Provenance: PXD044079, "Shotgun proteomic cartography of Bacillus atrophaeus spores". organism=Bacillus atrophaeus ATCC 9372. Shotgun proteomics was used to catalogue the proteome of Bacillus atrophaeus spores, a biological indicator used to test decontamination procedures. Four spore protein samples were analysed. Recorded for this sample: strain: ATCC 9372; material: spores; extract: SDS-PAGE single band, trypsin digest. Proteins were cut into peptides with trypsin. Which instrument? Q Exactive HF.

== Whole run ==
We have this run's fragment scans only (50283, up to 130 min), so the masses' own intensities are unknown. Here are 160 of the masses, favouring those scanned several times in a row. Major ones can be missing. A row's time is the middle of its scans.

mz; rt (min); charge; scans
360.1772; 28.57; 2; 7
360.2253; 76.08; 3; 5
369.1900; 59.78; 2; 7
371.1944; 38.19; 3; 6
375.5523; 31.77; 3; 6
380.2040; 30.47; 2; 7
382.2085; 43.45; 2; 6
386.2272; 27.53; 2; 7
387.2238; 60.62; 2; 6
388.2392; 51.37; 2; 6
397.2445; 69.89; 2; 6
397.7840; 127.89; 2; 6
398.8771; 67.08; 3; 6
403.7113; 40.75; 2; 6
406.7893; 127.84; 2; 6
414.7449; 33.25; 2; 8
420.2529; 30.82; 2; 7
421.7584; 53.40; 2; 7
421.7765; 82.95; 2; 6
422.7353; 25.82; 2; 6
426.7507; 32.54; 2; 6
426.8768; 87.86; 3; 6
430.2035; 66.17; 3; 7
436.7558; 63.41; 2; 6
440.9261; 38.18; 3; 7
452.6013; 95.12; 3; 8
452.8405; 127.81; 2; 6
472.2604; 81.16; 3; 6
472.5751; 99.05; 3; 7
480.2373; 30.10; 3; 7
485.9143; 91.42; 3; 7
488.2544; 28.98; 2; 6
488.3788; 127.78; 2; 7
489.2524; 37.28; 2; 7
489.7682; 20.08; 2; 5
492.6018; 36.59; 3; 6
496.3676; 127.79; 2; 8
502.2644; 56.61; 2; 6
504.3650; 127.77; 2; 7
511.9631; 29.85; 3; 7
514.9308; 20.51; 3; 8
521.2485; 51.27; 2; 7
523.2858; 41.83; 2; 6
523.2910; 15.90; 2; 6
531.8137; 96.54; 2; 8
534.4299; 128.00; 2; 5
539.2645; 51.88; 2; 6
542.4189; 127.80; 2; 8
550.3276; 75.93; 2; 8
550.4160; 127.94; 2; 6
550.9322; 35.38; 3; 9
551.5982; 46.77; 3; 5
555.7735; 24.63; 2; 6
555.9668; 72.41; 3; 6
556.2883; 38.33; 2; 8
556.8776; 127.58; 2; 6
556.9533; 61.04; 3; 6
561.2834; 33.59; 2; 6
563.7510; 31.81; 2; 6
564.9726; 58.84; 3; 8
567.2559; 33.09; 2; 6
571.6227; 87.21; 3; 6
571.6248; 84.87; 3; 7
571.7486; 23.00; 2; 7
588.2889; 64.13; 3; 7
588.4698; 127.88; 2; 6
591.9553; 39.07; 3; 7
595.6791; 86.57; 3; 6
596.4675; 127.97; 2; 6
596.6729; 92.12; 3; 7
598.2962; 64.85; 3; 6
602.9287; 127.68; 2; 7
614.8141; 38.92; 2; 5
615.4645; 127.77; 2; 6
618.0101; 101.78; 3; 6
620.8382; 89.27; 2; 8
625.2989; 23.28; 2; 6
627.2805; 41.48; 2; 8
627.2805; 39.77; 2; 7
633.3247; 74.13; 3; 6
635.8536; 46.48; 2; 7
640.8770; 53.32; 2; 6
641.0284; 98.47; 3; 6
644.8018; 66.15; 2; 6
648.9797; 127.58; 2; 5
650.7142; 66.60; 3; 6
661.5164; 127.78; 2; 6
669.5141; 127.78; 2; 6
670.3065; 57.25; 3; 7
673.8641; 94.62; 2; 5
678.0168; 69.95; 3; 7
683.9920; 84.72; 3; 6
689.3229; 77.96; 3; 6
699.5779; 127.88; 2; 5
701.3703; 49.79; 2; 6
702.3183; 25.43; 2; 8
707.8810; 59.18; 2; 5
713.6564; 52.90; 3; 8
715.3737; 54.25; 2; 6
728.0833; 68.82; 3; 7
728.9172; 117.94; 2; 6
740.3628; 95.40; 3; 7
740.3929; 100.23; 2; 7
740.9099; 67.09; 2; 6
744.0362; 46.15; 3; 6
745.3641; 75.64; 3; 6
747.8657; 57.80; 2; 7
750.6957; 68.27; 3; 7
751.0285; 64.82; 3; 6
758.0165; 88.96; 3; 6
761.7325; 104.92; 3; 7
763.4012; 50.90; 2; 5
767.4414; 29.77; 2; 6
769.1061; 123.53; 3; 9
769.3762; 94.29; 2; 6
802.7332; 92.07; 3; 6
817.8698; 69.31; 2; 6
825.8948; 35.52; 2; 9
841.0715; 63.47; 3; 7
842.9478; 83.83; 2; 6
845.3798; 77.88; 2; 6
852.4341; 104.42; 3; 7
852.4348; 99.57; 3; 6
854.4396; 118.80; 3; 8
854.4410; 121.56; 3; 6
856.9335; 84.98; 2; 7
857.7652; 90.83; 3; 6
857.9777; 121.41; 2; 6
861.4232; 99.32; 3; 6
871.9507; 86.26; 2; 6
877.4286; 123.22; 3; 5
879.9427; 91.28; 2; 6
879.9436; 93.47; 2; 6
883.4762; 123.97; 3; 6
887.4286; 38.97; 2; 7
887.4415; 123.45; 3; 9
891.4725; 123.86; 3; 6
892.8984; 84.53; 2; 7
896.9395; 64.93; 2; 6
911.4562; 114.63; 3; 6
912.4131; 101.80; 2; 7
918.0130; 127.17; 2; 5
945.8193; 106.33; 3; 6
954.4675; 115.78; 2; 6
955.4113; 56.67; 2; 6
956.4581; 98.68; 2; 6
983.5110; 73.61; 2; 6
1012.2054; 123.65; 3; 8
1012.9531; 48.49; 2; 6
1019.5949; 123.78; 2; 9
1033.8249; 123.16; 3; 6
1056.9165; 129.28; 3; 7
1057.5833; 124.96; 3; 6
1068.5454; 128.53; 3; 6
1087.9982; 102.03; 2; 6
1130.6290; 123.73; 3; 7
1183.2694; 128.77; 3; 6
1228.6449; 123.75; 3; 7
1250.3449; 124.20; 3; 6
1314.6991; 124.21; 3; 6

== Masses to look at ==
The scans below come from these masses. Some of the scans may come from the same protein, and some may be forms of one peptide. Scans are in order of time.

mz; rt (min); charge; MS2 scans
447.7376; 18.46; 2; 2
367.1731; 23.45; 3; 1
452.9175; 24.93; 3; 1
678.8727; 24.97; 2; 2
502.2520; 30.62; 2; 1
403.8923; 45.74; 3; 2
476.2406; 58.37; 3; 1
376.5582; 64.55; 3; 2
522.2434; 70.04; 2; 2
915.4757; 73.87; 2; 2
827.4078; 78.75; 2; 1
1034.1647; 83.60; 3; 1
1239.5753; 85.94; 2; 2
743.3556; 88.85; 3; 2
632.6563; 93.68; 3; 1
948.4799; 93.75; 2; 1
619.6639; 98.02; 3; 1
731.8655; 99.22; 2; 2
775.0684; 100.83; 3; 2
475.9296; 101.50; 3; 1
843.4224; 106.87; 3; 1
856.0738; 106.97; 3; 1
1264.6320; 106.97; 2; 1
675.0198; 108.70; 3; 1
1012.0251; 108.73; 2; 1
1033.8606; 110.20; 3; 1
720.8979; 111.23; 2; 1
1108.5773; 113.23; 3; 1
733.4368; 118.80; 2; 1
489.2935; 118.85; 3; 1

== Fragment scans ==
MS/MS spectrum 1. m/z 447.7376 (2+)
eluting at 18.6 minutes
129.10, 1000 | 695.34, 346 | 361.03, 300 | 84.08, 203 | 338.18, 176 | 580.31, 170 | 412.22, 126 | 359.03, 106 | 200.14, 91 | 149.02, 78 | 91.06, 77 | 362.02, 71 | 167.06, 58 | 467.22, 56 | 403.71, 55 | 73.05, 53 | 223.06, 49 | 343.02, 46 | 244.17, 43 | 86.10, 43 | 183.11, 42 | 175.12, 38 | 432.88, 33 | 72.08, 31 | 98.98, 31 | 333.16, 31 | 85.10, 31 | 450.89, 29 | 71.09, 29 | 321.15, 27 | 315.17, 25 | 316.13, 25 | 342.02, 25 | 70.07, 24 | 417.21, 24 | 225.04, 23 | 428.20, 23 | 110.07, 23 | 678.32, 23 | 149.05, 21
Match: AKDLEYR (confidence 0.99)
Source protein: Acyl-coenzyme A synthetase (BATR1942_12515, A0ABM5LZX6)
Assignments: 695.34 y5; 84.08 imm. K-NH3; 338.18 y2; 580.31 y4; 412.22 y6++; 200.14 b2; 467.22 y3; 403.71 y6-NH3++; 86.10 imm. L/I; 183.11 b2-NH3; 175.12 y1; 321.15 y2-NH3; 315.17 b3; 678.32 y5-NH3

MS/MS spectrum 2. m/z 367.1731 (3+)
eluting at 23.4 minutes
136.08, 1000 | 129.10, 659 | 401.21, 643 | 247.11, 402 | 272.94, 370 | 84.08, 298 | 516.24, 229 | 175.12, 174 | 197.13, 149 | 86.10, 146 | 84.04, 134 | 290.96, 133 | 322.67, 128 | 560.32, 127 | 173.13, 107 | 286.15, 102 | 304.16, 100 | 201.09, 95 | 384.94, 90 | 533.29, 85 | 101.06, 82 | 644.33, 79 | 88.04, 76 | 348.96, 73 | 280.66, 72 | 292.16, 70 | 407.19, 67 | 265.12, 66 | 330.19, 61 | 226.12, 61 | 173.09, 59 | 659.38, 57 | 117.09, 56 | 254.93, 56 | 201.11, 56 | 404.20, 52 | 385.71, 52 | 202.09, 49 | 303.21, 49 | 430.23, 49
Match: EYYKDPER (confidence 0.99)
Source protein: Acyl-coenzyme A synthetase (BATR1942_12515, A0ABM5LZX6)
Assignments: 136.08 imm. Y; 401.21 y3; 84.08 imm. K-NH3; 516.24 y4; 175.12 y1; 84.04 imm. E-H2O; 322.67 y5++; 286.15 y2-H2O; 304.16 y2; 644.33 y5; 88.04 imm. D; 292.16 int(YK); 407.19 int(YKD); 265.12 a2; 201.11 y3++; 404.20 y6++

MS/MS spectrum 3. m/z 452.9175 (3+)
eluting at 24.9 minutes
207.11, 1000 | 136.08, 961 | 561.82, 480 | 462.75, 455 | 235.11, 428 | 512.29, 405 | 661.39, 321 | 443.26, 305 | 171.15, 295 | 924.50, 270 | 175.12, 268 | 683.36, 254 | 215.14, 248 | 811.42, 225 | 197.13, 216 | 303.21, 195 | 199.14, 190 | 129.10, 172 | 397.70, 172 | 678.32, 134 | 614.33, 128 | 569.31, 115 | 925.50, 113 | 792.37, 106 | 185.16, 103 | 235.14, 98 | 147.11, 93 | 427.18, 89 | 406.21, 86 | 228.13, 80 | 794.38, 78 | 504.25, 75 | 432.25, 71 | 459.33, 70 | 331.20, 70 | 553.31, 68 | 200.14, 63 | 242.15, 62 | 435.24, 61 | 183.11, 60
Match: AYVVLQNHEKR (confidence 0.99)
Source protein: Acyl-coenzyme A synthetase (BATR1942_12515, A0ABM5LZX6)
Assignments: 207.11 a2; 136.08 imm. Y; 561.82 y9++; 462.75 y7++; 235.11 b2; 512.29 y8++; 171.15 int(VV-CO); 924.50 y7; 175.12 y1; 683.36 y5; 811.42 y6; 303.21 y2; 199.14 int(VV); 397.70 y6-NH3++; 569.31 y4; 925.50 b8; 406.21 y6++; 794.38 y6-NH3; 432.25 y3; 553.31 y9-NH3++; 242.15 int(LQ)

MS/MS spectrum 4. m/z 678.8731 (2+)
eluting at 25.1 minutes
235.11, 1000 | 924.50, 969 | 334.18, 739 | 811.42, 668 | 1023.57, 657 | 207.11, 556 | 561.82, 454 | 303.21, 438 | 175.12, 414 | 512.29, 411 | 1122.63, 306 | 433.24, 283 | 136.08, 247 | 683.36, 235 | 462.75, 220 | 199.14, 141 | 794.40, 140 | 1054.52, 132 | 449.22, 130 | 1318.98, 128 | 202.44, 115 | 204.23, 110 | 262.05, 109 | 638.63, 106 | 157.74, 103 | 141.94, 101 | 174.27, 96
The same neutral mass as scan 3, in a different charge state and at about the same time. The peaks in common include that scan's y1, y2, y5, y6, y7, y7++, y8++ and y9++.
Match: AYVVLQNHEKR (confidence 0.99)
Source protein: Acyl-coenzyme A synthetase (BATR1942_12515, A0ABM5LZX6)
Assignments: 235.11 b2; 924.50 y7; 334.18 b3; 811.42 y6; 1023.57 y8; 207.11 a2; 561.82 y9++; 303.21 y2; 175.12 y1; 512.29 y8++; 1122.63 y9; 433.24 b4; 136.08 imm. Y; 683.36 y5; 462.75 y7++; 199.14 int(VV); 794.40 y6-NH3; 1054.52 b9

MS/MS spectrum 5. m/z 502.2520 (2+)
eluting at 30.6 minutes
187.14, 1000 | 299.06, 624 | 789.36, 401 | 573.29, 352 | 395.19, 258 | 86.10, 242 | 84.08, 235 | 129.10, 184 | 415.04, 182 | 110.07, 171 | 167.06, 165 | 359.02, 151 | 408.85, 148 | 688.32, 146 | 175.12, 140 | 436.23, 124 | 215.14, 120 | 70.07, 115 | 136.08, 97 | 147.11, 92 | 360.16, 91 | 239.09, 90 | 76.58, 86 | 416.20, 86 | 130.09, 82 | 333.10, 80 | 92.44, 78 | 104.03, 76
Match: TLTDHNFR (confidence 0.99)
Source protein: YaaQ (BATR1942_18755, A0ABM5M3J2)
Assignments: 187.14 a2; 789.36 y6; 573.29 y4; 395.19 y6++; 86.10 imm. L/I; 110.07 imm. H; 688.32 y5; 175.12 y1; 436.23 y3; 215.14 b2

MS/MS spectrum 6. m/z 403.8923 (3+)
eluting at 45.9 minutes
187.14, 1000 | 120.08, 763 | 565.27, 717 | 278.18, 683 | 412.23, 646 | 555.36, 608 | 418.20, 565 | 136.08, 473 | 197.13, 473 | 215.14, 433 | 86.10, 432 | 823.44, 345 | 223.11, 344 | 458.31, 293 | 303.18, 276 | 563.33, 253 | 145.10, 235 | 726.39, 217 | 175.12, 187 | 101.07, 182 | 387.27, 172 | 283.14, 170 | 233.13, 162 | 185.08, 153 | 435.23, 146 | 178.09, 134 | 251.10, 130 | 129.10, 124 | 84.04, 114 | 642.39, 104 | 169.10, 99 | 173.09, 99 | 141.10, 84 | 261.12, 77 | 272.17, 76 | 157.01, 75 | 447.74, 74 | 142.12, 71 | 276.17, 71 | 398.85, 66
Match: TITAPYKYPR (confidence 0.99)
Source protein: Acyl-coenzyme A synthetase (BATR1942_12515, A0ABM5LZX6)
Assignments: 187.14 a2; 412.23 y6++; 418.20 y3-NH3; 136.08 imm. Y; 197.13 b2-H2O; 215.14 b2; 86.10 imm. L/I; 823.44 y6; 563.33 y4; 145.10 int(TA-CO); 726.39 y5; 175.12 y1; 233.13 int(PY-CO); 435.23 y3; 169.10 int(AP); 173.09 int(TA); 141.10 int(AP-CO); 261.12 int(PY); 272.17 y2; 447.74 y7++
Probably mixed in: YSPAVLR, charge 2, m/z 403.23; its peaks: 251.10 b2; 387.27 y3; 458.31 y4; 555.36 y5; 642.39 y6

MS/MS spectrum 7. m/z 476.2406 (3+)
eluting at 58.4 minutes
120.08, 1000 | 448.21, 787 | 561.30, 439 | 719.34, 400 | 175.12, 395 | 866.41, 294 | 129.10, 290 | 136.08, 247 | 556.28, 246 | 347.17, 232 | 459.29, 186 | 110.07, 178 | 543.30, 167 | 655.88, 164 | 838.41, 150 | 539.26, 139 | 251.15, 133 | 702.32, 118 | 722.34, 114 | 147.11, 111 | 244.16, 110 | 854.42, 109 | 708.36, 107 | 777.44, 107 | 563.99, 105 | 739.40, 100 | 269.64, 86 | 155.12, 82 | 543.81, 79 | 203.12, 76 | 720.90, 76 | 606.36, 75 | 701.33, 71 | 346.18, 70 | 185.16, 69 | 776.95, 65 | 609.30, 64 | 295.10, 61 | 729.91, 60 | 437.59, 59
Match: QVRGDYFLTGDR (confidence 0.99)
Source protein: Acyl-coenzyme A synthetase (BATR1942_12515, A0ABM5LZX6)
Assignments: 120.08 imm. F; 448.21 y4; 561.30 y5; 719.34 b6; 175.12 y1; 866.41 b7; 136.08 imm. Y; 556.28 b5; 347.17 y3; 838.41 a7; 539.26 b5-NH3; 702.32 b6-NH3; 708.36 y6; 269.64 b5-H2O++; 701.33 b6-H2O; 346.18 y6-NH3++

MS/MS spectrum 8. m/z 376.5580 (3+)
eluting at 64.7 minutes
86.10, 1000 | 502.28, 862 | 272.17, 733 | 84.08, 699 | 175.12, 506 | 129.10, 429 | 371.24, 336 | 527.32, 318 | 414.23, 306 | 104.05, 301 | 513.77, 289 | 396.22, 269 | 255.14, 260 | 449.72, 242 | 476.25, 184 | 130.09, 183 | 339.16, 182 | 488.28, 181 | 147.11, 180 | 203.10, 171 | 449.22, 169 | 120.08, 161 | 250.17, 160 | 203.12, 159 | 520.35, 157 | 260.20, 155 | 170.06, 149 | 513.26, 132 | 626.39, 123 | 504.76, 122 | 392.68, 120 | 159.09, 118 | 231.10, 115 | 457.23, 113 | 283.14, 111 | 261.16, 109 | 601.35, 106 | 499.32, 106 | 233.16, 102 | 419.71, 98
Match: GDKLIVMVPR (confidence 0.99)
Source protein: Acyl-coenzyme A synthetase (BATR1942_12515, A0ABM5LZX6)
Assignments: 86.10 imm. L/I; 502.28 y4; 272.17 y2; 84.08 imm. K-NH3; 175.12 y1; 371.24 y3; 527.32 b5; 414.23 b4; 104.05 imm. M; 396.22 b4-H2O; 255.14 y2-NH3; 626.39 b6; 283.14 b3-H2O; 601.35 y5; 499.32 a5

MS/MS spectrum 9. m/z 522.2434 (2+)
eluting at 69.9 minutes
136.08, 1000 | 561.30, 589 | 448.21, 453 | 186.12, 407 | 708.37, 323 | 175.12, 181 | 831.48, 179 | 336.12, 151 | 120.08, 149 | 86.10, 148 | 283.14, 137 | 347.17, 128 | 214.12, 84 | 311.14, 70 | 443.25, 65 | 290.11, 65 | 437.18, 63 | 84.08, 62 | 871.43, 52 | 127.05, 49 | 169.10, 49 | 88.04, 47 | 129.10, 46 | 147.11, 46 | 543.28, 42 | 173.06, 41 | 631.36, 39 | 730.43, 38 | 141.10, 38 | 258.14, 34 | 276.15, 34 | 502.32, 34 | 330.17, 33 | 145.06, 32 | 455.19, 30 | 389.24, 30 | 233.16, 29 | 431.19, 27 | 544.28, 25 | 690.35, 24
Against scan 7, this peptide measures about 383.23 Da lighter. Shared peaks include that scan's y1, y3, y4, y5 and y6. Moved by the same mass: that scan's b5 to 173.06 (b2 here), b6 to 336.12 (b3 here).
Match: GDYFLTGDR (confidence 0.99)
Source protein: Acyl-coenzyme A synthetase (BATR1942_12515, A0ABM5LZX6)
Assignments: 136.08 imm. Y; 561.30 y5; 448.21 y4; 708.37 y6; 175.12 y1; 336.12 b3; 120.08 imm. F; 86.10 imm. L/I; 283.14 int(YF-CO); 347.17 y3; 311.14 int(YF); 871.43 y7; 88.04 imm. D; 543.28 y5-H2O; 173.06 b2; 145.06 a2; 431.19 y4-NH3; 544.28 y5-NH3; 690.35 y6-H2O
Probably mixed in: NVTVELIEK, charge 2, m/z 522.80; its peaks: 147.11 y1; 214.12 b2; 276.15 y2; 389.24 y3; 502.32 y4; 631.36 y5; 730.43 y6; 831.48 y7

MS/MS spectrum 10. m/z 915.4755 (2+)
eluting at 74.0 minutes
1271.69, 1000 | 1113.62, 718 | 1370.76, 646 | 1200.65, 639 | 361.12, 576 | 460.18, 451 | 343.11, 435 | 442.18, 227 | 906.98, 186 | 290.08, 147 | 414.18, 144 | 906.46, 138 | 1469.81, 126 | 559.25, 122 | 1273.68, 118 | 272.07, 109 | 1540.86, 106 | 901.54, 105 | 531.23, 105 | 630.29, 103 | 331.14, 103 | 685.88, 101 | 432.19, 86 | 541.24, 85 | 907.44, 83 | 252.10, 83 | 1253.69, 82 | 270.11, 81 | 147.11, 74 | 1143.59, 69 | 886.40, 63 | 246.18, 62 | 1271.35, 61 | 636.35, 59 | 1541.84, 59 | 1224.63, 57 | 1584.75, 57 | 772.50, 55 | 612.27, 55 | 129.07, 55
Match: EC(cam)AVVASPDEIRGSIVK (confidence 0.99)
Source protein: Acyl-coenzyme A synthetase (BATR1942_12515, A0ABM5LZX6)
Assignments: 1271.69 y12; 1113.62 y10; 1370.76 y13; 1200.65 y11; 361.12 b3; 460.18 b4; 343.11 b3-H2O; 442.18 b4-H2O; 290.08 b2; 906.46 p-H2O++; 1469.81 y14; 559.25 b5; 272.07 b2-H2O; 1540.86 y15; 901.54 y8; 630.29 b6; 331.14 int(C(cam)AV); 685.88 y13++; 432.19 a4; 541.24 b5-H2O; 1253.69 y12-H2O; 147.11 y1; 246.18 y2; 636.35 y12++; 1584.75 b15; 772.50 y7; 612.27 b6-H2O

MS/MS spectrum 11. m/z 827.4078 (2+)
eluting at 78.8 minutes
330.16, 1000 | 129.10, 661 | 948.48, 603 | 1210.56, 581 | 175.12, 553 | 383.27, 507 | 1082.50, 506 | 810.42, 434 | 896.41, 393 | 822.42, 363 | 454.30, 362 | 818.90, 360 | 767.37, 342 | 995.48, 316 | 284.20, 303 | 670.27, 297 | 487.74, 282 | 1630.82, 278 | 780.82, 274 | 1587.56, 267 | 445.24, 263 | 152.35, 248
Match: TDLIQSVEFSDRDK with an M+1 precursor (confidence 0.90)
Source protein: C-S lyase (BATR1942_06530, A0ABM5LWK0)
Assignments: 330.16 b3; 129.10 y1-H2O; 1210.56 y10; 1082.50 y9; 896.41 y7; 767.37 y6; 995.48 y8

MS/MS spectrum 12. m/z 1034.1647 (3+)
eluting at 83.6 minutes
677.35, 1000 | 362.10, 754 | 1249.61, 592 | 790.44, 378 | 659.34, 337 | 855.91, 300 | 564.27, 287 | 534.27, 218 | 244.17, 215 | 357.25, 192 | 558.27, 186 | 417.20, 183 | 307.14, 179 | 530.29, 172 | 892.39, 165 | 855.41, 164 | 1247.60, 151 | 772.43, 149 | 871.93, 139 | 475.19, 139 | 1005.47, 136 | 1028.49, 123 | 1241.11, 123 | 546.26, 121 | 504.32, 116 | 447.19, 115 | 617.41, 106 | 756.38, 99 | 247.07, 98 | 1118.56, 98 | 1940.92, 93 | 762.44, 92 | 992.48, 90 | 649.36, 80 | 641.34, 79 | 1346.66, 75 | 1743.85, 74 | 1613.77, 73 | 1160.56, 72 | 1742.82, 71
Match: DMDIKPGSMGKPTPGNQVEIINEDGGIC(cam)K (confidence 0.90)
Source protein: Acyl-coenzyme A synthetase (BATR1942_12515, A0ABM5LZX6)
Assignments: 362.10 b3; 1249.61 y24++; 534.27 y5; 558.27 int(PGSMGK); 307.14 y2; 892.39 y8; 1247.60 y11; 871.93 y16++; 475.19 b4; 1005.47 y9; 1028.49 p-NH3+++; 1241.11 y24-NH3++; 447.19 a4; 247.07 b2; 1118.56 y10; 1940.92 y18; 1346.66 y12; 1160.56 b11; 1742.82 y16

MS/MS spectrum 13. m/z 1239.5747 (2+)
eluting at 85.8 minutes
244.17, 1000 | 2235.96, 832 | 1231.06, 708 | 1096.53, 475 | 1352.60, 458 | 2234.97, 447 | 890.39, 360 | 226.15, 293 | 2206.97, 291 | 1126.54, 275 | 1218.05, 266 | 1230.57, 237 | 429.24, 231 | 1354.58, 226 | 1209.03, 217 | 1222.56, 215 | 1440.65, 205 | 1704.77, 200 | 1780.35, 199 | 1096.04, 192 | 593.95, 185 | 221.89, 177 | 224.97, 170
Match: TADTTREDMAFLSYTSGTTGQPK (confidence 0.60)
Source protein: Acyl-coenzyme A synthetase (BATR1942_12515, A0ABM5LZX6), if the peptide is right
Assignments: 244.17 y2; 2235.96 b21 isotope; 1231.06 p-NH3++; 1352.60 b12; 2234.97 b21; 890.39 b8; 226.15 y2-H2O; 1126.54 y11; 1230.57 p-H2O++; 429.24 y4; 1096.04 y20++

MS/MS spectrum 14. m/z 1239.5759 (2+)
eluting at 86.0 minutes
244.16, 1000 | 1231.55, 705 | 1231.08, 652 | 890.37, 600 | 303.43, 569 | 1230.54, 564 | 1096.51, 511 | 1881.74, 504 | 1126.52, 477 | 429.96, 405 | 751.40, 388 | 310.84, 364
Match: TADTTREDMAFLSYTSGTTGQPK (confidence 0.60)
Source protein: Acyl-coenzyme A synthetase (BATR1942_12515, A0ABM5LZX6), if the peptide is right
Assignments: 244.16 y2; 1231.08 p-NH3++; 890.37 b8; 1126.52 y11

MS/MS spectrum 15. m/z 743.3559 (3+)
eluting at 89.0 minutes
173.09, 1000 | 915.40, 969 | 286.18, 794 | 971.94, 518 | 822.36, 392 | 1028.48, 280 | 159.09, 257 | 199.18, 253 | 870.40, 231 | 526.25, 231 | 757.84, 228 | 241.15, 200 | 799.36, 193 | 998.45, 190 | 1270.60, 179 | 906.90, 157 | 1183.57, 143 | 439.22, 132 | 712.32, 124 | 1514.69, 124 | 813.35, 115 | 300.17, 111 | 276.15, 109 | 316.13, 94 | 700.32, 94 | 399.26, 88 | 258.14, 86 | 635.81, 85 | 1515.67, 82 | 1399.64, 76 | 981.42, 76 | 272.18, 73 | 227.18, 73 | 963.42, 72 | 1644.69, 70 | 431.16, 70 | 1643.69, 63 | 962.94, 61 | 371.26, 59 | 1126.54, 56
Match: TALLWEDESGKQASWSYEK (confidence 0.99)
Source protein: Acyl-coenzyme A synthetase (BATR1942_12515, A0ABM5LZX6)
Assignments: 173.09 b2; 915.40 y15++; 286.18 b3; 971.94 y16++; 822.36 y14++; 1028.48 y17++; 159.09 imm. W; 199.18 int(LL-CO); 870.40 y7; 526.25 y4; 757.84 y13++; 799.36 y6; 998.45 y8; 1270.60 y11; 906.90 y15-NH3++; 1183.57 y10; 439.22 y3; 712.32 y5; 813.35 y14-H2O++; 300.17 int(LW); 276.15 y2; 316.13 int(WE); 700.32 y12++; 399.26 b4; 258.14 y2-H2O; 635.81 y11++; 1399.64 y12; 981.42 y8-NH3; 272.18 int(LW-CO); 227.18 int(LL); 963.42 y16-NH3++; 431.16 int(WED); 962.94 y16-H2O++; 371.26 a4; 1126.54 y9

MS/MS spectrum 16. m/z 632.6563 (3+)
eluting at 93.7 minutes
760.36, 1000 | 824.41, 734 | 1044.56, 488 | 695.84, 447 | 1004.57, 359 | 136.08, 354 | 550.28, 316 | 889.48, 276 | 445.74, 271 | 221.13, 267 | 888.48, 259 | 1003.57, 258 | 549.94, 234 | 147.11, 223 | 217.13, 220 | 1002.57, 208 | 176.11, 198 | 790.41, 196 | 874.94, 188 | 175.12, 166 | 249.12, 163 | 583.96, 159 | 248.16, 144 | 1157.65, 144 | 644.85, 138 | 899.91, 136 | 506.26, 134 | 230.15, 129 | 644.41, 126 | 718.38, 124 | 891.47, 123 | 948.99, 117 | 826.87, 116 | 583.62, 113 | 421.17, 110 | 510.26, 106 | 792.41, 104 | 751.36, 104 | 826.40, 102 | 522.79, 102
Match: SGNTTFMIGVEDIRVEK (confidence 0.90)
Source protein: YaaQ (BATR1942_18755, A0ABM5M3J2)
Assignments: 1044.56 y9; 889.48 y7 isotope; 888.48 y7; 147.11 y1; 1157.65 y10; 644.85 y11++; 644.41 y5; 718.38 y12++; 522.79 y9++

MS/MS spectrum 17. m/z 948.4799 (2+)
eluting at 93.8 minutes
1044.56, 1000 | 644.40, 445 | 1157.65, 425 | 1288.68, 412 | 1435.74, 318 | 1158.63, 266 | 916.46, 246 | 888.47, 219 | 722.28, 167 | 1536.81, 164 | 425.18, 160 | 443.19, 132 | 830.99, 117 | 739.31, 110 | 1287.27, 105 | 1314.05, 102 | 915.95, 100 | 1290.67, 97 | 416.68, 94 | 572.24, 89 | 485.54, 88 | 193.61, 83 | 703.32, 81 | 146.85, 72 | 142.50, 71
Same neutral mass as scan 16, in a different charge state and at about the same time. The peaks in common include scan 16's y5, y7, y9 and y10.
Match: SGNTTFMIGVEDIRVEK (confidence 0.90)
Source protein: YaaQ (BATR1942_18755, A0ABM5M3J2)
Assignments: 1044.56 y9; 644.40 y5; 1157.65 y10; 1288.68 y11; 1435.74 y12; 888.47 y7; 722.28 b7-NH3; 1536.81 y13; 443.19 b5-H2O; 739.31 b7

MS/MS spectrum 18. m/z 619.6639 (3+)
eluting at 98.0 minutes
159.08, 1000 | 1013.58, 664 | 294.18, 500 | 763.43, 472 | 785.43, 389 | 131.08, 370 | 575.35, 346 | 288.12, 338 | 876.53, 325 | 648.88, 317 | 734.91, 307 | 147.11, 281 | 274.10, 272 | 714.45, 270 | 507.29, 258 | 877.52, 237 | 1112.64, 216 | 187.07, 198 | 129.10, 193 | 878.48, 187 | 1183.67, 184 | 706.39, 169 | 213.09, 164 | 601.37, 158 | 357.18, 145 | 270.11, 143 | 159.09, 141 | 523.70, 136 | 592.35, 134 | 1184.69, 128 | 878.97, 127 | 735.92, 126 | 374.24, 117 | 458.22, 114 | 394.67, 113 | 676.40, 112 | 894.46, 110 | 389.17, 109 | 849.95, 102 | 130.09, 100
Match: TGETGDIAVHLSTPALFK (confidence 0.99)
Source protein: Acyl-coenzyme A synthetase (BATR1942_12515, A0ABM5LZX6)
Assignments: 159.08 b2; 1013.58 y9; 294.18 y2; 763.43 y7; 785.43 y15++; 131.08 a2; 575.35 y5; 288.12 b3; 876.53 y8; 648.88 y12++; 734.91 y14++; 147.11 y1; 274.10 int(TGD); 507.29 y9++; 1112.64 y10; 187.07 int(GE); 129.10 y1-H2O; 1183.67 y11; 706.39 y13++; 357.18 int(GDIA); 270.11 b3-H2O; 592.35 y11++; 676.40 y6; 389.17 b4; 849.95 y16++; 130.09 y1-NH3

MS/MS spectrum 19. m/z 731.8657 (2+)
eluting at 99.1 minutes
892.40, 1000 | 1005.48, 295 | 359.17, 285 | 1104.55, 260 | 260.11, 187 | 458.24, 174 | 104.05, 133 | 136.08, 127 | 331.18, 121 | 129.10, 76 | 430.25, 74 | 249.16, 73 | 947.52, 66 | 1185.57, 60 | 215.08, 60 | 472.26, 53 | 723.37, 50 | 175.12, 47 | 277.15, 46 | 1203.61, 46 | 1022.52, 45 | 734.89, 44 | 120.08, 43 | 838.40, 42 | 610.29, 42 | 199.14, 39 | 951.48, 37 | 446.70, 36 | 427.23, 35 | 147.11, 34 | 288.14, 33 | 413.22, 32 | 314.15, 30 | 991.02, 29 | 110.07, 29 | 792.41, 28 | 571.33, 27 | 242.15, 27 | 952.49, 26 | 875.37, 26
Match: AGMVVIPC(cam)SEMLR (confidence 0.90)
Source protein: Acyl-coenzyme A synthetase (BATR1942_12515, A0ABM5LZX6)
Assignments: 892.40 y7; 1005.48 y8; 359.17 b4; 1104.55 y9; 260.11 b3; 458.24 b5; 104.05 imm. M; 331.18 a4; 430.25 a5; 175.12 y1; 199.14 int(VV); 446.70 y7++; 288.14 int(GMV); 571.33 b6; 875.37 y7-NH3

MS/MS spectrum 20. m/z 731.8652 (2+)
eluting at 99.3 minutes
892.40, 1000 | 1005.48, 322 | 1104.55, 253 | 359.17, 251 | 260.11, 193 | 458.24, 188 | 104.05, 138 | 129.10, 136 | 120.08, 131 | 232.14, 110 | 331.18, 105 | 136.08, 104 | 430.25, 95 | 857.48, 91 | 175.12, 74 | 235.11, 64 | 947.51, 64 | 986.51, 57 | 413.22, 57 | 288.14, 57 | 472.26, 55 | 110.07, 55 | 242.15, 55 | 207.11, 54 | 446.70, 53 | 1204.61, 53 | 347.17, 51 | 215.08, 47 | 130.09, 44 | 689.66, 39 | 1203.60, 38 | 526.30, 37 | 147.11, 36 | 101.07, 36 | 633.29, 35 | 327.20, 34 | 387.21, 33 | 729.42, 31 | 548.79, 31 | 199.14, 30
The same precursor as scan 19 and at about the same time. The peaks in common include scan 19's b3, b4, b5, y1, y7, y7++, y8 and y9.
Match: AGMVVIPC(cam)SEMLR (confidence 0.90)
Source protein: Acyl-coenzyme A synthetase (BATR1942_12515, A0ABM5LZX6)
Assignments: 892.40 y7; 1005.48 y8; 1104.55 y9; 359.17 b4; 260.11 b3; 458.24 b5; 104.05 imm. M; 331.18 a4; 430.25 a5; 175.12 y1; 288.14 int(GMV); 446.70 y7++; 1204.61 y10 isotope; 1203.60 y10; 101.07 a2; 387.21 int(GMVV); 199.14 int(VV)

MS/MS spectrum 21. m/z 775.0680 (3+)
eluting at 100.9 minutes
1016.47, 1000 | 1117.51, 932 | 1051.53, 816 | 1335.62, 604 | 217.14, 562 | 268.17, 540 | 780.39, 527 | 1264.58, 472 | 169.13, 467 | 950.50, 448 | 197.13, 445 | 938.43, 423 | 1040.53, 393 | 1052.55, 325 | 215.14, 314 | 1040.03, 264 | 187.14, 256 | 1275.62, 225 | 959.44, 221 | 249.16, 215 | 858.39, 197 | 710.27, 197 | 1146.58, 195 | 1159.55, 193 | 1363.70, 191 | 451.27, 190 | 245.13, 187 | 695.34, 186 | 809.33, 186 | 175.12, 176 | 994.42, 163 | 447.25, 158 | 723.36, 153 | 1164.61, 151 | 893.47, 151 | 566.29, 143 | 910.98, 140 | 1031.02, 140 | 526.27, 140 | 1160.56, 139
Match: LMEETDKIGAALTGLGFEKGDK (confidence 0.90)
Source protein: Acyl-coenzyme A synthetase (BATR1942_12515, A0ABM5LZX6)
Assignments: 1051.53 y10; 217.14 a2; 780.39 y7; 950.50 y9; 1040.53 y20++ isotope; 1040.03 y20++; 1159.55 b11; 1363.70 y14; 245.13 b2; 447.25 y4; 723.36 y6; 1164.61 y11; 893.47 y8; 910.98 y18++; 1031.02 y20-H2O++; 526.27 y10++
Probably mixed in: ITAFTGTYEDYLR, charge 2, m/z 775.38; its peaks: 175.12 y1; 215.14 b2; 451.27 y3; 566.29 y4; 695.34 y5; 858.39 y6; 959.44 y7; 1016.47 y8; 1117.51 y9; 1335.62 y11

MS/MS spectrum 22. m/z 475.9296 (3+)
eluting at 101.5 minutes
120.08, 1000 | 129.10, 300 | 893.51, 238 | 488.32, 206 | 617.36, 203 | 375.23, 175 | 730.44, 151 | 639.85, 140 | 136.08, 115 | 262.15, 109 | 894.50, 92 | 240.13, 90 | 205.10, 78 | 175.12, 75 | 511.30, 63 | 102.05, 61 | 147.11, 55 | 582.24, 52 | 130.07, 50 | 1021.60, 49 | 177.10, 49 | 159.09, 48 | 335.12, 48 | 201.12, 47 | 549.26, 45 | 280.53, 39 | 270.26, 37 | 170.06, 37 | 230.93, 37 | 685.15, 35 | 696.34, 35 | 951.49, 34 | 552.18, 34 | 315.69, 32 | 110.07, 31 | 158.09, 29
Match: FGAEKYLELLSR (confidence 0.99)
Source protein: Acyl-coenzyme A synthetase (BATR1942_12515, A0ABM5LZX6)
Assignments: 120.08 imm. F; 893.51 y7; 488.32 y4; 617.36 y5; 375.23 y3; 730.44 y6; 639.85 y11++; 136.08 imm. Y; 262.15 y2; 205.10 b2; 175.12 y1; 511.30 y8++; 102.05 imm. E; 1021.60 y8; 177.10 a2; 201.12 int(LS); 696.34 b6; 158.09 y1-NH3

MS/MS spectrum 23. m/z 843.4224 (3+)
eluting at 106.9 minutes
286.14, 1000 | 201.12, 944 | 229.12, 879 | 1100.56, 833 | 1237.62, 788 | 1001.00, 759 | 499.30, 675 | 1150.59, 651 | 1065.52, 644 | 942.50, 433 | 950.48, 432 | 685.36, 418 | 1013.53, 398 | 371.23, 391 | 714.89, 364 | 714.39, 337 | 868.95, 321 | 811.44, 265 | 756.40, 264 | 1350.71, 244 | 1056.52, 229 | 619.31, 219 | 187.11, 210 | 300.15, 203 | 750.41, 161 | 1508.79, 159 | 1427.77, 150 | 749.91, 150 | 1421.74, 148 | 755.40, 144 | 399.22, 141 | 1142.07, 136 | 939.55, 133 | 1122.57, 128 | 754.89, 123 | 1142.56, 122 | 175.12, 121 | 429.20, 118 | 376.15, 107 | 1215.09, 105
Match: VEGLETYDLSALHSAVSAGEPLNR (confidence 0.99)
Source protein: Acyl-coenzyme A synthetase (BATR1942_12515, A0ABM5LZX6)
Assignments: 286.14 b3; 201.12 a2; 229.12 b2; 1100.56 y11; 1237.62 y12; 1001.00 y19++; 499.30 y4; 1150.59 y22++; 1065.52 y20++; 942.50 y9; 950.48 y18++; 685.36 y6; 1013.53 y10; 371.23 a4; 868.95 y17++; 811.44 y16++; 756.40 y7; 1350.71 y13; 1056.52 y20-H2O++; 619.31 y12++; 187.11 int(VS); 300.15 int(EGL); 1508.79 y15; 1421.74 y14; 755.40 y15++ isotope; 399.22 b4; 1142.07 y22-NH3++; 754.89 y15++; 175.12 y1; 429.20 int(EGLE); 1215.09 y23++

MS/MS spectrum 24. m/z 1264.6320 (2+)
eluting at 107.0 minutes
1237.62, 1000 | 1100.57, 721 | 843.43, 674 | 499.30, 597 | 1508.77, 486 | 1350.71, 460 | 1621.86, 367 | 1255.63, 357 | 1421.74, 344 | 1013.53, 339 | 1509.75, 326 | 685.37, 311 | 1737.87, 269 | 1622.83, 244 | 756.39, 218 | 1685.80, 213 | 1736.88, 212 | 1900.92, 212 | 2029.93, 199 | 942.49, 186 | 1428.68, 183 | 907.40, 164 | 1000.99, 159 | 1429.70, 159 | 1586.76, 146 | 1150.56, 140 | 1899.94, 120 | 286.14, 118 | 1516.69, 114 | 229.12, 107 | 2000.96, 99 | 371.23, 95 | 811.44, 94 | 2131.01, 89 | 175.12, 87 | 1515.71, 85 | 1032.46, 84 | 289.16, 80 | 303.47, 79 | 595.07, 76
The same neutral mass as scan 23, in a different charge state and at about the same time. Recurring here: scan 23's y10, y11, y12, y13, y14, y15, y16++ and y19++.
Match: VEGLETYDLSALHSAVSAGEPLNR (confidence 0.99)
Source protein: Acyl-coenzyme A synthetase (BATR1942_12515, A0ABM5LZX6)
Assignments: 1237.62 y12; 1100.57 y11; 843.43 y8; 499.30 y4; 1508.77 y15; 1350.71 y13; 1621.86 y16; 1255.63 p-H2O++; 1421.74 y14; 1013.53 y10; 685.37 y6; 1737.87 y17 isotope; 756.39 y7; 1685.80 b16; 1736.88 y17; 1900.92 b19; 2029.93 b20; 942.49 y9; 1428.68 b13; 907.40 b8; 1000.99 y19++; 1586.76 b15; 1150.56 y22++; 1899.94 y18; 286.14 b3; 229.12 b2; 2000.96 y19; 811.44 y16++; 175.12 y1; 1515.71 b14; 289.16 y2

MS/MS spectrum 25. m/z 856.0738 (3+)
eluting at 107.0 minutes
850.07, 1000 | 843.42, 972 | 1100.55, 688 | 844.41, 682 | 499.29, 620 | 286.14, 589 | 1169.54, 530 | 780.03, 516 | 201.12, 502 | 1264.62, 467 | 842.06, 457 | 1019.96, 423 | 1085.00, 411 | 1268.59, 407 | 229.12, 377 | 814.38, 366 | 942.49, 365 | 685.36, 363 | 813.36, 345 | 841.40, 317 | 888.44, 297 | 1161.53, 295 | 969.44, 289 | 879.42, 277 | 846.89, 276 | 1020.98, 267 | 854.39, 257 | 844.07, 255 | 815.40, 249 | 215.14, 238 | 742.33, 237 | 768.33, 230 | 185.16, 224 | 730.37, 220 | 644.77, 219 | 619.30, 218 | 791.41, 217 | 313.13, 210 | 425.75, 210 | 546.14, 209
Match: VEGLETYDLSALHSAVSAGEPLNR plus a calcium ion in place of two protons (+37.947 Da), site not determined (confidence 0.40)
Source protein: Acyl-coenzyme A synthetase (BATR1942_12515, A0ABM5LZX6), if the peptide is right
Assignments: 850.07 p-H2O+++; 843.42 y8; 1100.55 y11; 499.29 y4; 286.14 b3; 1169.54 y22++; 780.03 y22+++; 201.12 a2; 1019.96 y19++; 229.12 b2; 942.49 y9; 685.36 y6; 969.44 y18++; 768.33 b14-H2O++; 619.30 y12++

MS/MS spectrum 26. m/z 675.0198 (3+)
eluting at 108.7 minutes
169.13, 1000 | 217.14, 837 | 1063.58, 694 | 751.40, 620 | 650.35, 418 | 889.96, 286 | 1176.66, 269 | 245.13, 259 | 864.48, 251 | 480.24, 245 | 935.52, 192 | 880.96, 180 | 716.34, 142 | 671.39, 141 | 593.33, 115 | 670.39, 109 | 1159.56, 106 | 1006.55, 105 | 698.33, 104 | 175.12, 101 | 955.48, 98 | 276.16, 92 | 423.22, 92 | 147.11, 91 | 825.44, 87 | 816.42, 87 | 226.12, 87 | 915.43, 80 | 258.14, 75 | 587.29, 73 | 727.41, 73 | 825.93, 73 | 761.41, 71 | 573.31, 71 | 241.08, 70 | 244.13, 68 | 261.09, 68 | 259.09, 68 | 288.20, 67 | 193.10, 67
Relative to scan 21, this peptide measures about 300.14 Da lighter. Recurring here: scan 21's b2 and b11. Shifted by that mass: that scan's y4 to 147.11 (y1 here), y6 to 423.22 (y3 here), y7 to 480.24 (y4 here), y8 to 593.33 (y5 here), y9 to 650.35 (y6 here).
Match: LMEETDKIGAALTGLGFEK (confidence 0.99)
Source protein: Acyl-coenzyme A synthetase (BATR1942_12515, A0ABM5LZX6)
Assignments: 217.14 a2; 1063.58 y11; 751.40 y7; 650.35 y6; 889.96 y17++; 1176.66 y12; 245.13 b2; 864.48 y8; 480.24 y4; 935.52 y9; 880.96 y17-H2O++; 593.33 y5; 1159.56 b11; 1006.55 y10; 955.48 y18++; 276.16 y2; 423.22 y3; 147.11 y1; 825.44 y16++; 258.14 y2-H2O; 241.08 int(EE-H2O); 244.13 int(DK); 261.09 int(ME); 259.09 int(EE)

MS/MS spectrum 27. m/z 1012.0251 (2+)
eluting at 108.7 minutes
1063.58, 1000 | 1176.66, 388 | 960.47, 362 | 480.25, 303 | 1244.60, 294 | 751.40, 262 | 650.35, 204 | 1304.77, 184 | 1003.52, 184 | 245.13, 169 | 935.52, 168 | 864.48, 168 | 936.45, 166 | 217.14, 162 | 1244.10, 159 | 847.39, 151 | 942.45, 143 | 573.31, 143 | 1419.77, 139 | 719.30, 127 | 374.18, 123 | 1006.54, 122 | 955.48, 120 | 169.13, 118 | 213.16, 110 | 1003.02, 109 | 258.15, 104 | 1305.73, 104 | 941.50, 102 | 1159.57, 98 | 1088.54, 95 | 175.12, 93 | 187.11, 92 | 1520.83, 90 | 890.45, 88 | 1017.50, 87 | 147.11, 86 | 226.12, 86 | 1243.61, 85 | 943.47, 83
Same neutral mass as scan 26, at another charge and at about the same time. The peaks in common include scan 26's y4, y6, y7, y8, y9, y11, y12 and y18++.
Match: LMEETDKIGAALTGLGFEK (confidence 0.99)
Source protein: Acyl-coenzyme A synthetase (BATR1942_12515, A0ABM5LZX6)
Assignments: 1063.58 y11; 1176.66 y12; 960.47 b8; 480.25 y4; 751.40 y7; 650.35 y6; 1304.77 y13; 1003.52 p-NH3++; 245.13 b2; 935.52 y9; 864.48 y8; 217.14 a2; 847.39 b7; 942.45 b8-H2O; 1419.77 y14; 719.30 b6; 374.18 b3; 955.48 y18++; 1003.02 p-H2O++; 258.15 y2-H2O; 1159.57 b11; 1088.54 b10; 1520.83 y15; 1017.50 b9; 147.11 y1

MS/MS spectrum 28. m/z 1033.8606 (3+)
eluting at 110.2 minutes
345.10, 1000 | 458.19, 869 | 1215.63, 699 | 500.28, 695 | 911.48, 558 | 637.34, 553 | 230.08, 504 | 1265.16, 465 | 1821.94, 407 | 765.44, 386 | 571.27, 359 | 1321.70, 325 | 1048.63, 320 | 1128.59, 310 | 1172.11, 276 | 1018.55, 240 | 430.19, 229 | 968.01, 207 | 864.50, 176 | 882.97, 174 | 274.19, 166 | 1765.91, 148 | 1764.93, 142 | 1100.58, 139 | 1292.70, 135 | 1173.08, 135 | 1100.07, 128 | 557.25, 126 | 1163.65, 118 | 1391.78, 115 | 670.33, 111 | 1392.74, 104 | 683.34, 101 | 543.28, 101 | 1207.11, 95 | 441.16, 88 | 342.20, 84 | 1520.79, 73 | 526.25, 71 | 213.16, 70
Match: NDDIIVSSGYTIGPFEVEDALVKHPEVR (confidence 0.99)
Source protein: Acyl-coenzyme A synthetase (BATR1942_12515, A0ABM5LZX6)
Assignments: 345.10 b3; 458.19 b4; 1215.63 y22++; 500.28 y4; 911.48 y16++; 637.34 y5; 230.08 b2; 1265.16 y23++; 1821.94 y16; 765.44 y6; 571.27 b5; 1321.70 y24++; 1048.63 y9; 1128.59 y20++; 1172.11 y21++; 1018.55 y18++; 430.19 a4; 968.01 y17++; 864.50 y7; 882.97 y15++; 274.19 y2; 1764.93 y15; 1292.70 y11; 1100.07 y19++; 1163.65 y10; 1391.78 y12; 670.33 b6; 543.28 a5; 1207.11 y22-NH3++; 441.16 b4-NH3; 342.20 int(DII); 1520.79 y13; 213.16 int(IV)

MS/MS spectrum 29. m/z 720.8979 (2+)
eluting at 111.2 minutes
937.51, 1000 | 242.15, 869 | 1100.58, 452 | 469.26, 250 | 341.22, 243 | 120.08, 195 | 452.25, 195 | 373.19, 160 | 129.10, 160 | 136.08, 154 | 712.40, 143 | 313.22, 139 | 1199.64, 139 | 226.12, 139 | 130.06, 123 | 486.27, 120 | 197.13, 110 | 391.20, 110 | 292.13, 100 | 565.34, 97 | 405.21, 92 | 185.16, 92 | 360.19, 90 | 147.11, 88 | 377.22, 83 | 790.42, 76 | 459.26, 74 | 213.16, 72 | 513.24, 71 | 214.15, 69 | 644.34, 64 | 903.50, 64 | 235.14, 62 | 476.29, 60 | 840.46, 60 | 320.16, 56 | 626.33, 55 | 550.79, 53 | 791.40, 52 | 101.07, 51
Match: GAIVYPQFISAFK (confidence 0.99)
Source protein: Acyl-coenzyme A synthetase (BATR1942_12515, A0ABM5LZX6)
Assignments: 937.51 y8; 242.15 b3; 1100.58 y9; 469.26 y8++; 341.22 b4; 120.08 imm. F; 452.25 y4; 373.19 int(PQF); 129.10 y1-H2O; 136.08 imm. Y; 712.40 y6; 313.22 a4; 1199.64 y10; 226.12 int(PQ); 486.27 b5-H2O; 565.34 y5; 185.16 int(IV-CO); 360.19 int(VYP); 147.11 y1; 213.16 int(IV); 214.15 a3; 644.34 int(PQFISA); 840.46 y7; 550.79 y9++; 101.07 a2

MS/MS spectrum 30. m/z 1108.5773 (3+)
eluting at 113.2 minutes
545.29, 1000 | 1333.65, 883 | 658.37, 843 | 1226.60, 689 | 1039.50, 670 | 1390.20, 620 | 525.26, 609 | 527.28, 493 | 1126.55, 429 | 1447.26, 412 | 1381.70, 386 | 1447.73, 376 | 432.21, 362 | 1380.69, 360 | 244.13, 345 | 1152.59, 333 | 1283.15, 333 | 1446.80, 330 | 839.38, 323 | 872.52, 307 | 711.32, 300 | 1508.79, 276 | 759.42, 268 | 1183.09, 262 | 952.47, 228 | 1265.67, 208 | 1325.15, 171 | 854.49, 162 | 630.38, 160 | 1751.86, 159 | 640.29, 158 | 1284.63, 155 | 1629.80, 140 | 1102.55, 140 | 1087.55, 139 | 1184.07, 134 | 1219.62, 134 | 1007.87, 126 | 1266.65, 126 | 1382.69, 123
Match: STDKLITLSIGENEAGWKDLLSIQADGSSFK (confidence 0.99)
Source protein: Acyl-coenzyme A synthetase (BATR1942_12515, A0ABM5LZX6)
Assignments: 545.29 b5; 1333.65 y25++; 658.37 b6; 1226.60 y23++; 1039.50 y10; 1390.20 y26++; 525.26 y5; 527.28 b5-H2O; 1126.55 y21++; 1381.70 y26-NH3++; 432.21 b4; 1380.69 y13; 244.13 int(DK); 1152.59 y11; 1283.15 y24++; 839.38 y8; 872.52 b8; 711.32 y7; 1508.79 y14; 759.42 b7; 1183.09 y22++; 952.47 y9; 1265.67 y12; 1325.15 y25-NH3++; 854.49 b8-H2O; 630.38 a6; 1751.86 y16; 640.29 y6; 1102.55 p-H2O+++

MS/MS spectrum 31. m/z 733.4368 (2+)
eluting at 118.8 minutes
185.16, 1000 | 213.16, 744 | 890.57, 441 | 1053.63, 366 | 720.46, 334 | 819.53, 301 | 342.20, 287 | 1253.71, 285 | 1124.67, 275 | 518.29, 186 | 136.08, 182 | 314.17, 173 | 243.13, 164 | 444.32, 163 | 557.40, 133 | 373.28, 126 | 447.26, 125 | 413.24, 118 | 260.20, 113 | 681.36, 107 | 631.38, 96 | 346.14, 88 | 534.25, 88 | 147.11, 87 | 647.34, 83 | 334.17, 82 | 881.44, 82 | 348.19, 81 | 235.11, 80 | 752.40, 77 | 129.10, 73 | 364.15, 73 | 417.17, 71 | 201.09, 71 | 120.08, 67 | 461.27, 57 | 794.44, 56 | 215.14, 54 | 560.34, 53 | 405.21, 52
Match: VLEAYAVYLAILK (confidence 0.99)
Source protein: Acyl-coenzyme A synthetase (BATR1942_12515, A0ABM5LZX6)
Assignments: 185.16 a2; 213.16 b2; 890.57 y8; 1053.63 y9; 720.46 y6; 819.53 y7; 342.20 b3; 1253.71 y11; 1124.67 y10; 136.08 imm. Y; 314.17 int(LEA); 243.13 int(LE); 444.32 y4; 557.40 y5; 373.28 y3; 447.26 int(AVYL); 413.24 b4; 260.20 y2; 346.14 int(EAY-H2O); 147.11 y1; 647.34 b6; 334.17 int(YAV); 348.19 int(YLA); 235.11 int(AY); 129.10 y1-H2O; 364.15 int(EAY); 201.09 int(EA); 461.27 int(YLAI); 215.14 int(LE-CO); 405.21 int(AYAV)

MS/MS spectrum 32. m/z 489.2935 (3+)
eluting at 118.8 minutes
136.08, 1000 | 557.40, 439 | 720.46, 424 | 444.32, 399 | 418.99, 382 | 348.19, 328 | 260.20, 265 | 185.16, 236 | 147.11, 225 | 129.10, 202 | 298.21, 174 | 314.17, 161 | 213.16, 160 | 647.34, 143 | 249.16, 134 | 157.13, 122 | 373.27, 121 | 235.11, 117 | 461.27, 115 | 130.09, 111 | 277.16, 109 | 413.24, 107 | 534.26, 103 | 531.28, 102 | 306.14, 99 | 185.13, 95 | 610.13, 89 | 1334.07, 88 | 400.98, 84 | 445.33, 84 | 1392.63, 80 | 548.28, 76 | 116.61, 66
Same neutral mass as scan 31, in a different charge state and at about the same time. Shared peaks include scan 31's b4, b6, y1, y2, y3, y4, y5 and y6.
Match: VLEAYAVYLAILK (confidence 0.99)
Source protein: Acyl-coenzyme A synthetase (BATR1942_12515, A0ABM5LZX6)
Assignments: 136.08 imm. Y; 557.40 y5; 720.46 y6; 444.32 y4; 348.19 int(YLA); 260.20 y2; 185.16 a2; 147.11 y1; 129.10 y1-H2O; 298.21 int(LAI); 314.17 int(LEA); 213.16 b2; 647.34 b6; 249.16 int(YL-CO); 157.13 int(LA-CO); 373.27 y3; 235.11 int(AY); 130.09 y1-NH3; 277.16 int(YL); 413.24 b4; 306.14 int(AYA); 185.13 int(LA)

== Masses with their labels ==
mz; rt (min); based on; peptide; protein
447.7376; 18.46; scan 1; AKDLEYR; Acyl-coenzyme A synthetase (A0ABM5LZX6)
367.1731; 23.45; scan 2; EYYKDPER; Acyl-coenzyme A synthetase (A0ABM5LZX6)
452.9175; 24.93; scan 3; AYVVLQNHEKR; Acyl-coenzyme A synthetase (A0ABM5LZX6)
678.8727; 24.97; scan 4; AYVVLQNHEKR; Acyl-coenzyme A synthetase (A0ABM5LZX6)
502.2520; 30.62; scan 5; TLTDHNFR; YaaQ (A0ABM5M3J2)
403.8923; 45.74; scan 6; TITAPYKYPR; Acyl-coenzyme A synthetase (A0ABM5LZX6)
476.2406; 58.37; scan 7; QVRGDYFLTGDR; Acyl-coenzyme A synthetase (A0ABM5LZX6)
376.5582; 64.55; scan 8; GDKLIVMVPR; Acyl-coenzyme A synthetase (A0ABM5LZX6)
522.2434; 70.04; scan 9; GDYFLTGDR; Acyl-coenzyme A synthetase (A0ABM5LZX6)
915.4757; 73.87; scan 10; EC(cam)AVVASPDEIRGSIVK; Acyl-coenzyme A synthetase (A0ABM5LZX6)
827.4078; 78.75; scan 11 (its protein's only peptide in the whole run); TDLIQSVEFSDRDK with an M+1 precursor; C-S lyase (A0ABM5LWK0) (rests on one peptide)
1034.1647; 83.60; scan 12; DMDIKPGSMGKPTPGNQVEIINEDGGIC(cam)K; Acyl-coenzyme A synthetase (A0ABM5LZX6)
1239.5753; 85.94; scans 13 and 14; TADTTREDMAFLSYTSGTTGQPK (uncertain); Acyl-coenzyme A synthetase (A0ABM5LZX6), if the peptide is right
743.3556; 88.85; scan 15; TALLWEDESGKQASWSYEK; Acyl-coenzyme A synthetase (A0ABM5LZX6)
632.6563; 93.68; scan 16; SGNTTFMIGVEDIRVEK; YaaQ (A0ABM5M3J2)
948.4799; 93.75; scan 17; SGNTTFMIGVEDIRVEK; YaaQ (A0ABM5M3J2)
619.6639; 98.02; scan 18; TGETGDIAVHLSTPALFK; Acyl-coenzyme A synthetase (A0ABM5LZX6)
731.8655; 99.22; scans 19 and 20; AGMVVIPC(cam)SEMLR; Acyl-coenzyme A synthetase (A0ABM5LZX6)
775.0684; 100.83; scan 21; LMEETDKIGAALTGLGFEKGDK; Acyl-coenzyme A synthetase (A0ABM5LZX6)
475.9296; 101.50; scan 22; FGAEKYLELLSR; Acyl-coenzyme A synthetase (A0ABM5LZX6)
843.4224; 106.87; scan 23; VEGLETYDLSALHSAVSAGEPLNR; Acyl-coenzyme A synthetase (A0ABM5LZX6)
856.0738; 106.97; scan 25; VEGLETYDLSALHSAVSAGEPLNR with a calcium ion in place of two protons (+37.947 Da) (unlocalised) (only a guess); Acyl-coenzyme A synthetase (A0ABM5LZX6), if the peptide is right
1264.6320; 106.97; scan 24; VEGLETYDLSALHSAVSAGEPLNR; Acyl-coenzyme A synthetase (A0ABM5LZX6)
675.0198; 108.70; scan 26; LMEETDKIGAALTGLGFEK; Acyl-coenzyme A synthetase (A0ABM5LZX6)
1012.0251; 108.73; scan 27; LMEETDKIGAALTGLGFEK; Acyl-coenzyme A synthetase (A0ABM5LZX6)
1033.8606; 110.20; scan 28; NDDIIVSSGYTIGPFEVEDALVKHPEVR; Acyl-coenzyme A synthetase (A0ABM5LZX6)
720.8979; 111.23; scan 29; GAIVYPQFISAFK; Acyl-coenzyme A synthetase (A0ABM5LZX6)
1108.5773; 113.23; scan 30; STDKLITLSIGENEAGWKDLLSIQADGSSFK; Acyl-coenzyme A synthetase (A0ABM5LZX6)
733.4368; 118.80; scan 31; VLEAYAVYLAILK; Acyl-coenzyme A synthetase (A0ABM5LZX6)
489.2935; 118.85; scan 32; VLEAYAVYLAILK; Acyl-coenzyme A synthetase (A0ABM5LZX6)

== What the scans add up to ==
- Scans 1, 2, 3, 4, 6, 7, 8, 9, 10, 12, 15, 18, 19, 20, 21, 22, 23, 24, 26, 27, 28, 29, 30, 31 and 32: 20 peptides of Acyl-coenzyme A synthetase (BATR1942_12515, A0ABM5LZX6). These scans cover residues 29-109, 117-129, 133-163, 248-259, 278-301, 333-387, 391-402, 417-472 and 486-495 of its 531 residues. Scans 13, 14 and 25 may belong here too.
- Scans 5, 16 and 17: 2 peptides of YaaQ (BATR1942_18755, A0ABM5M3J2). These scans cover residues 19-26 and 39-55 of its 109 residues.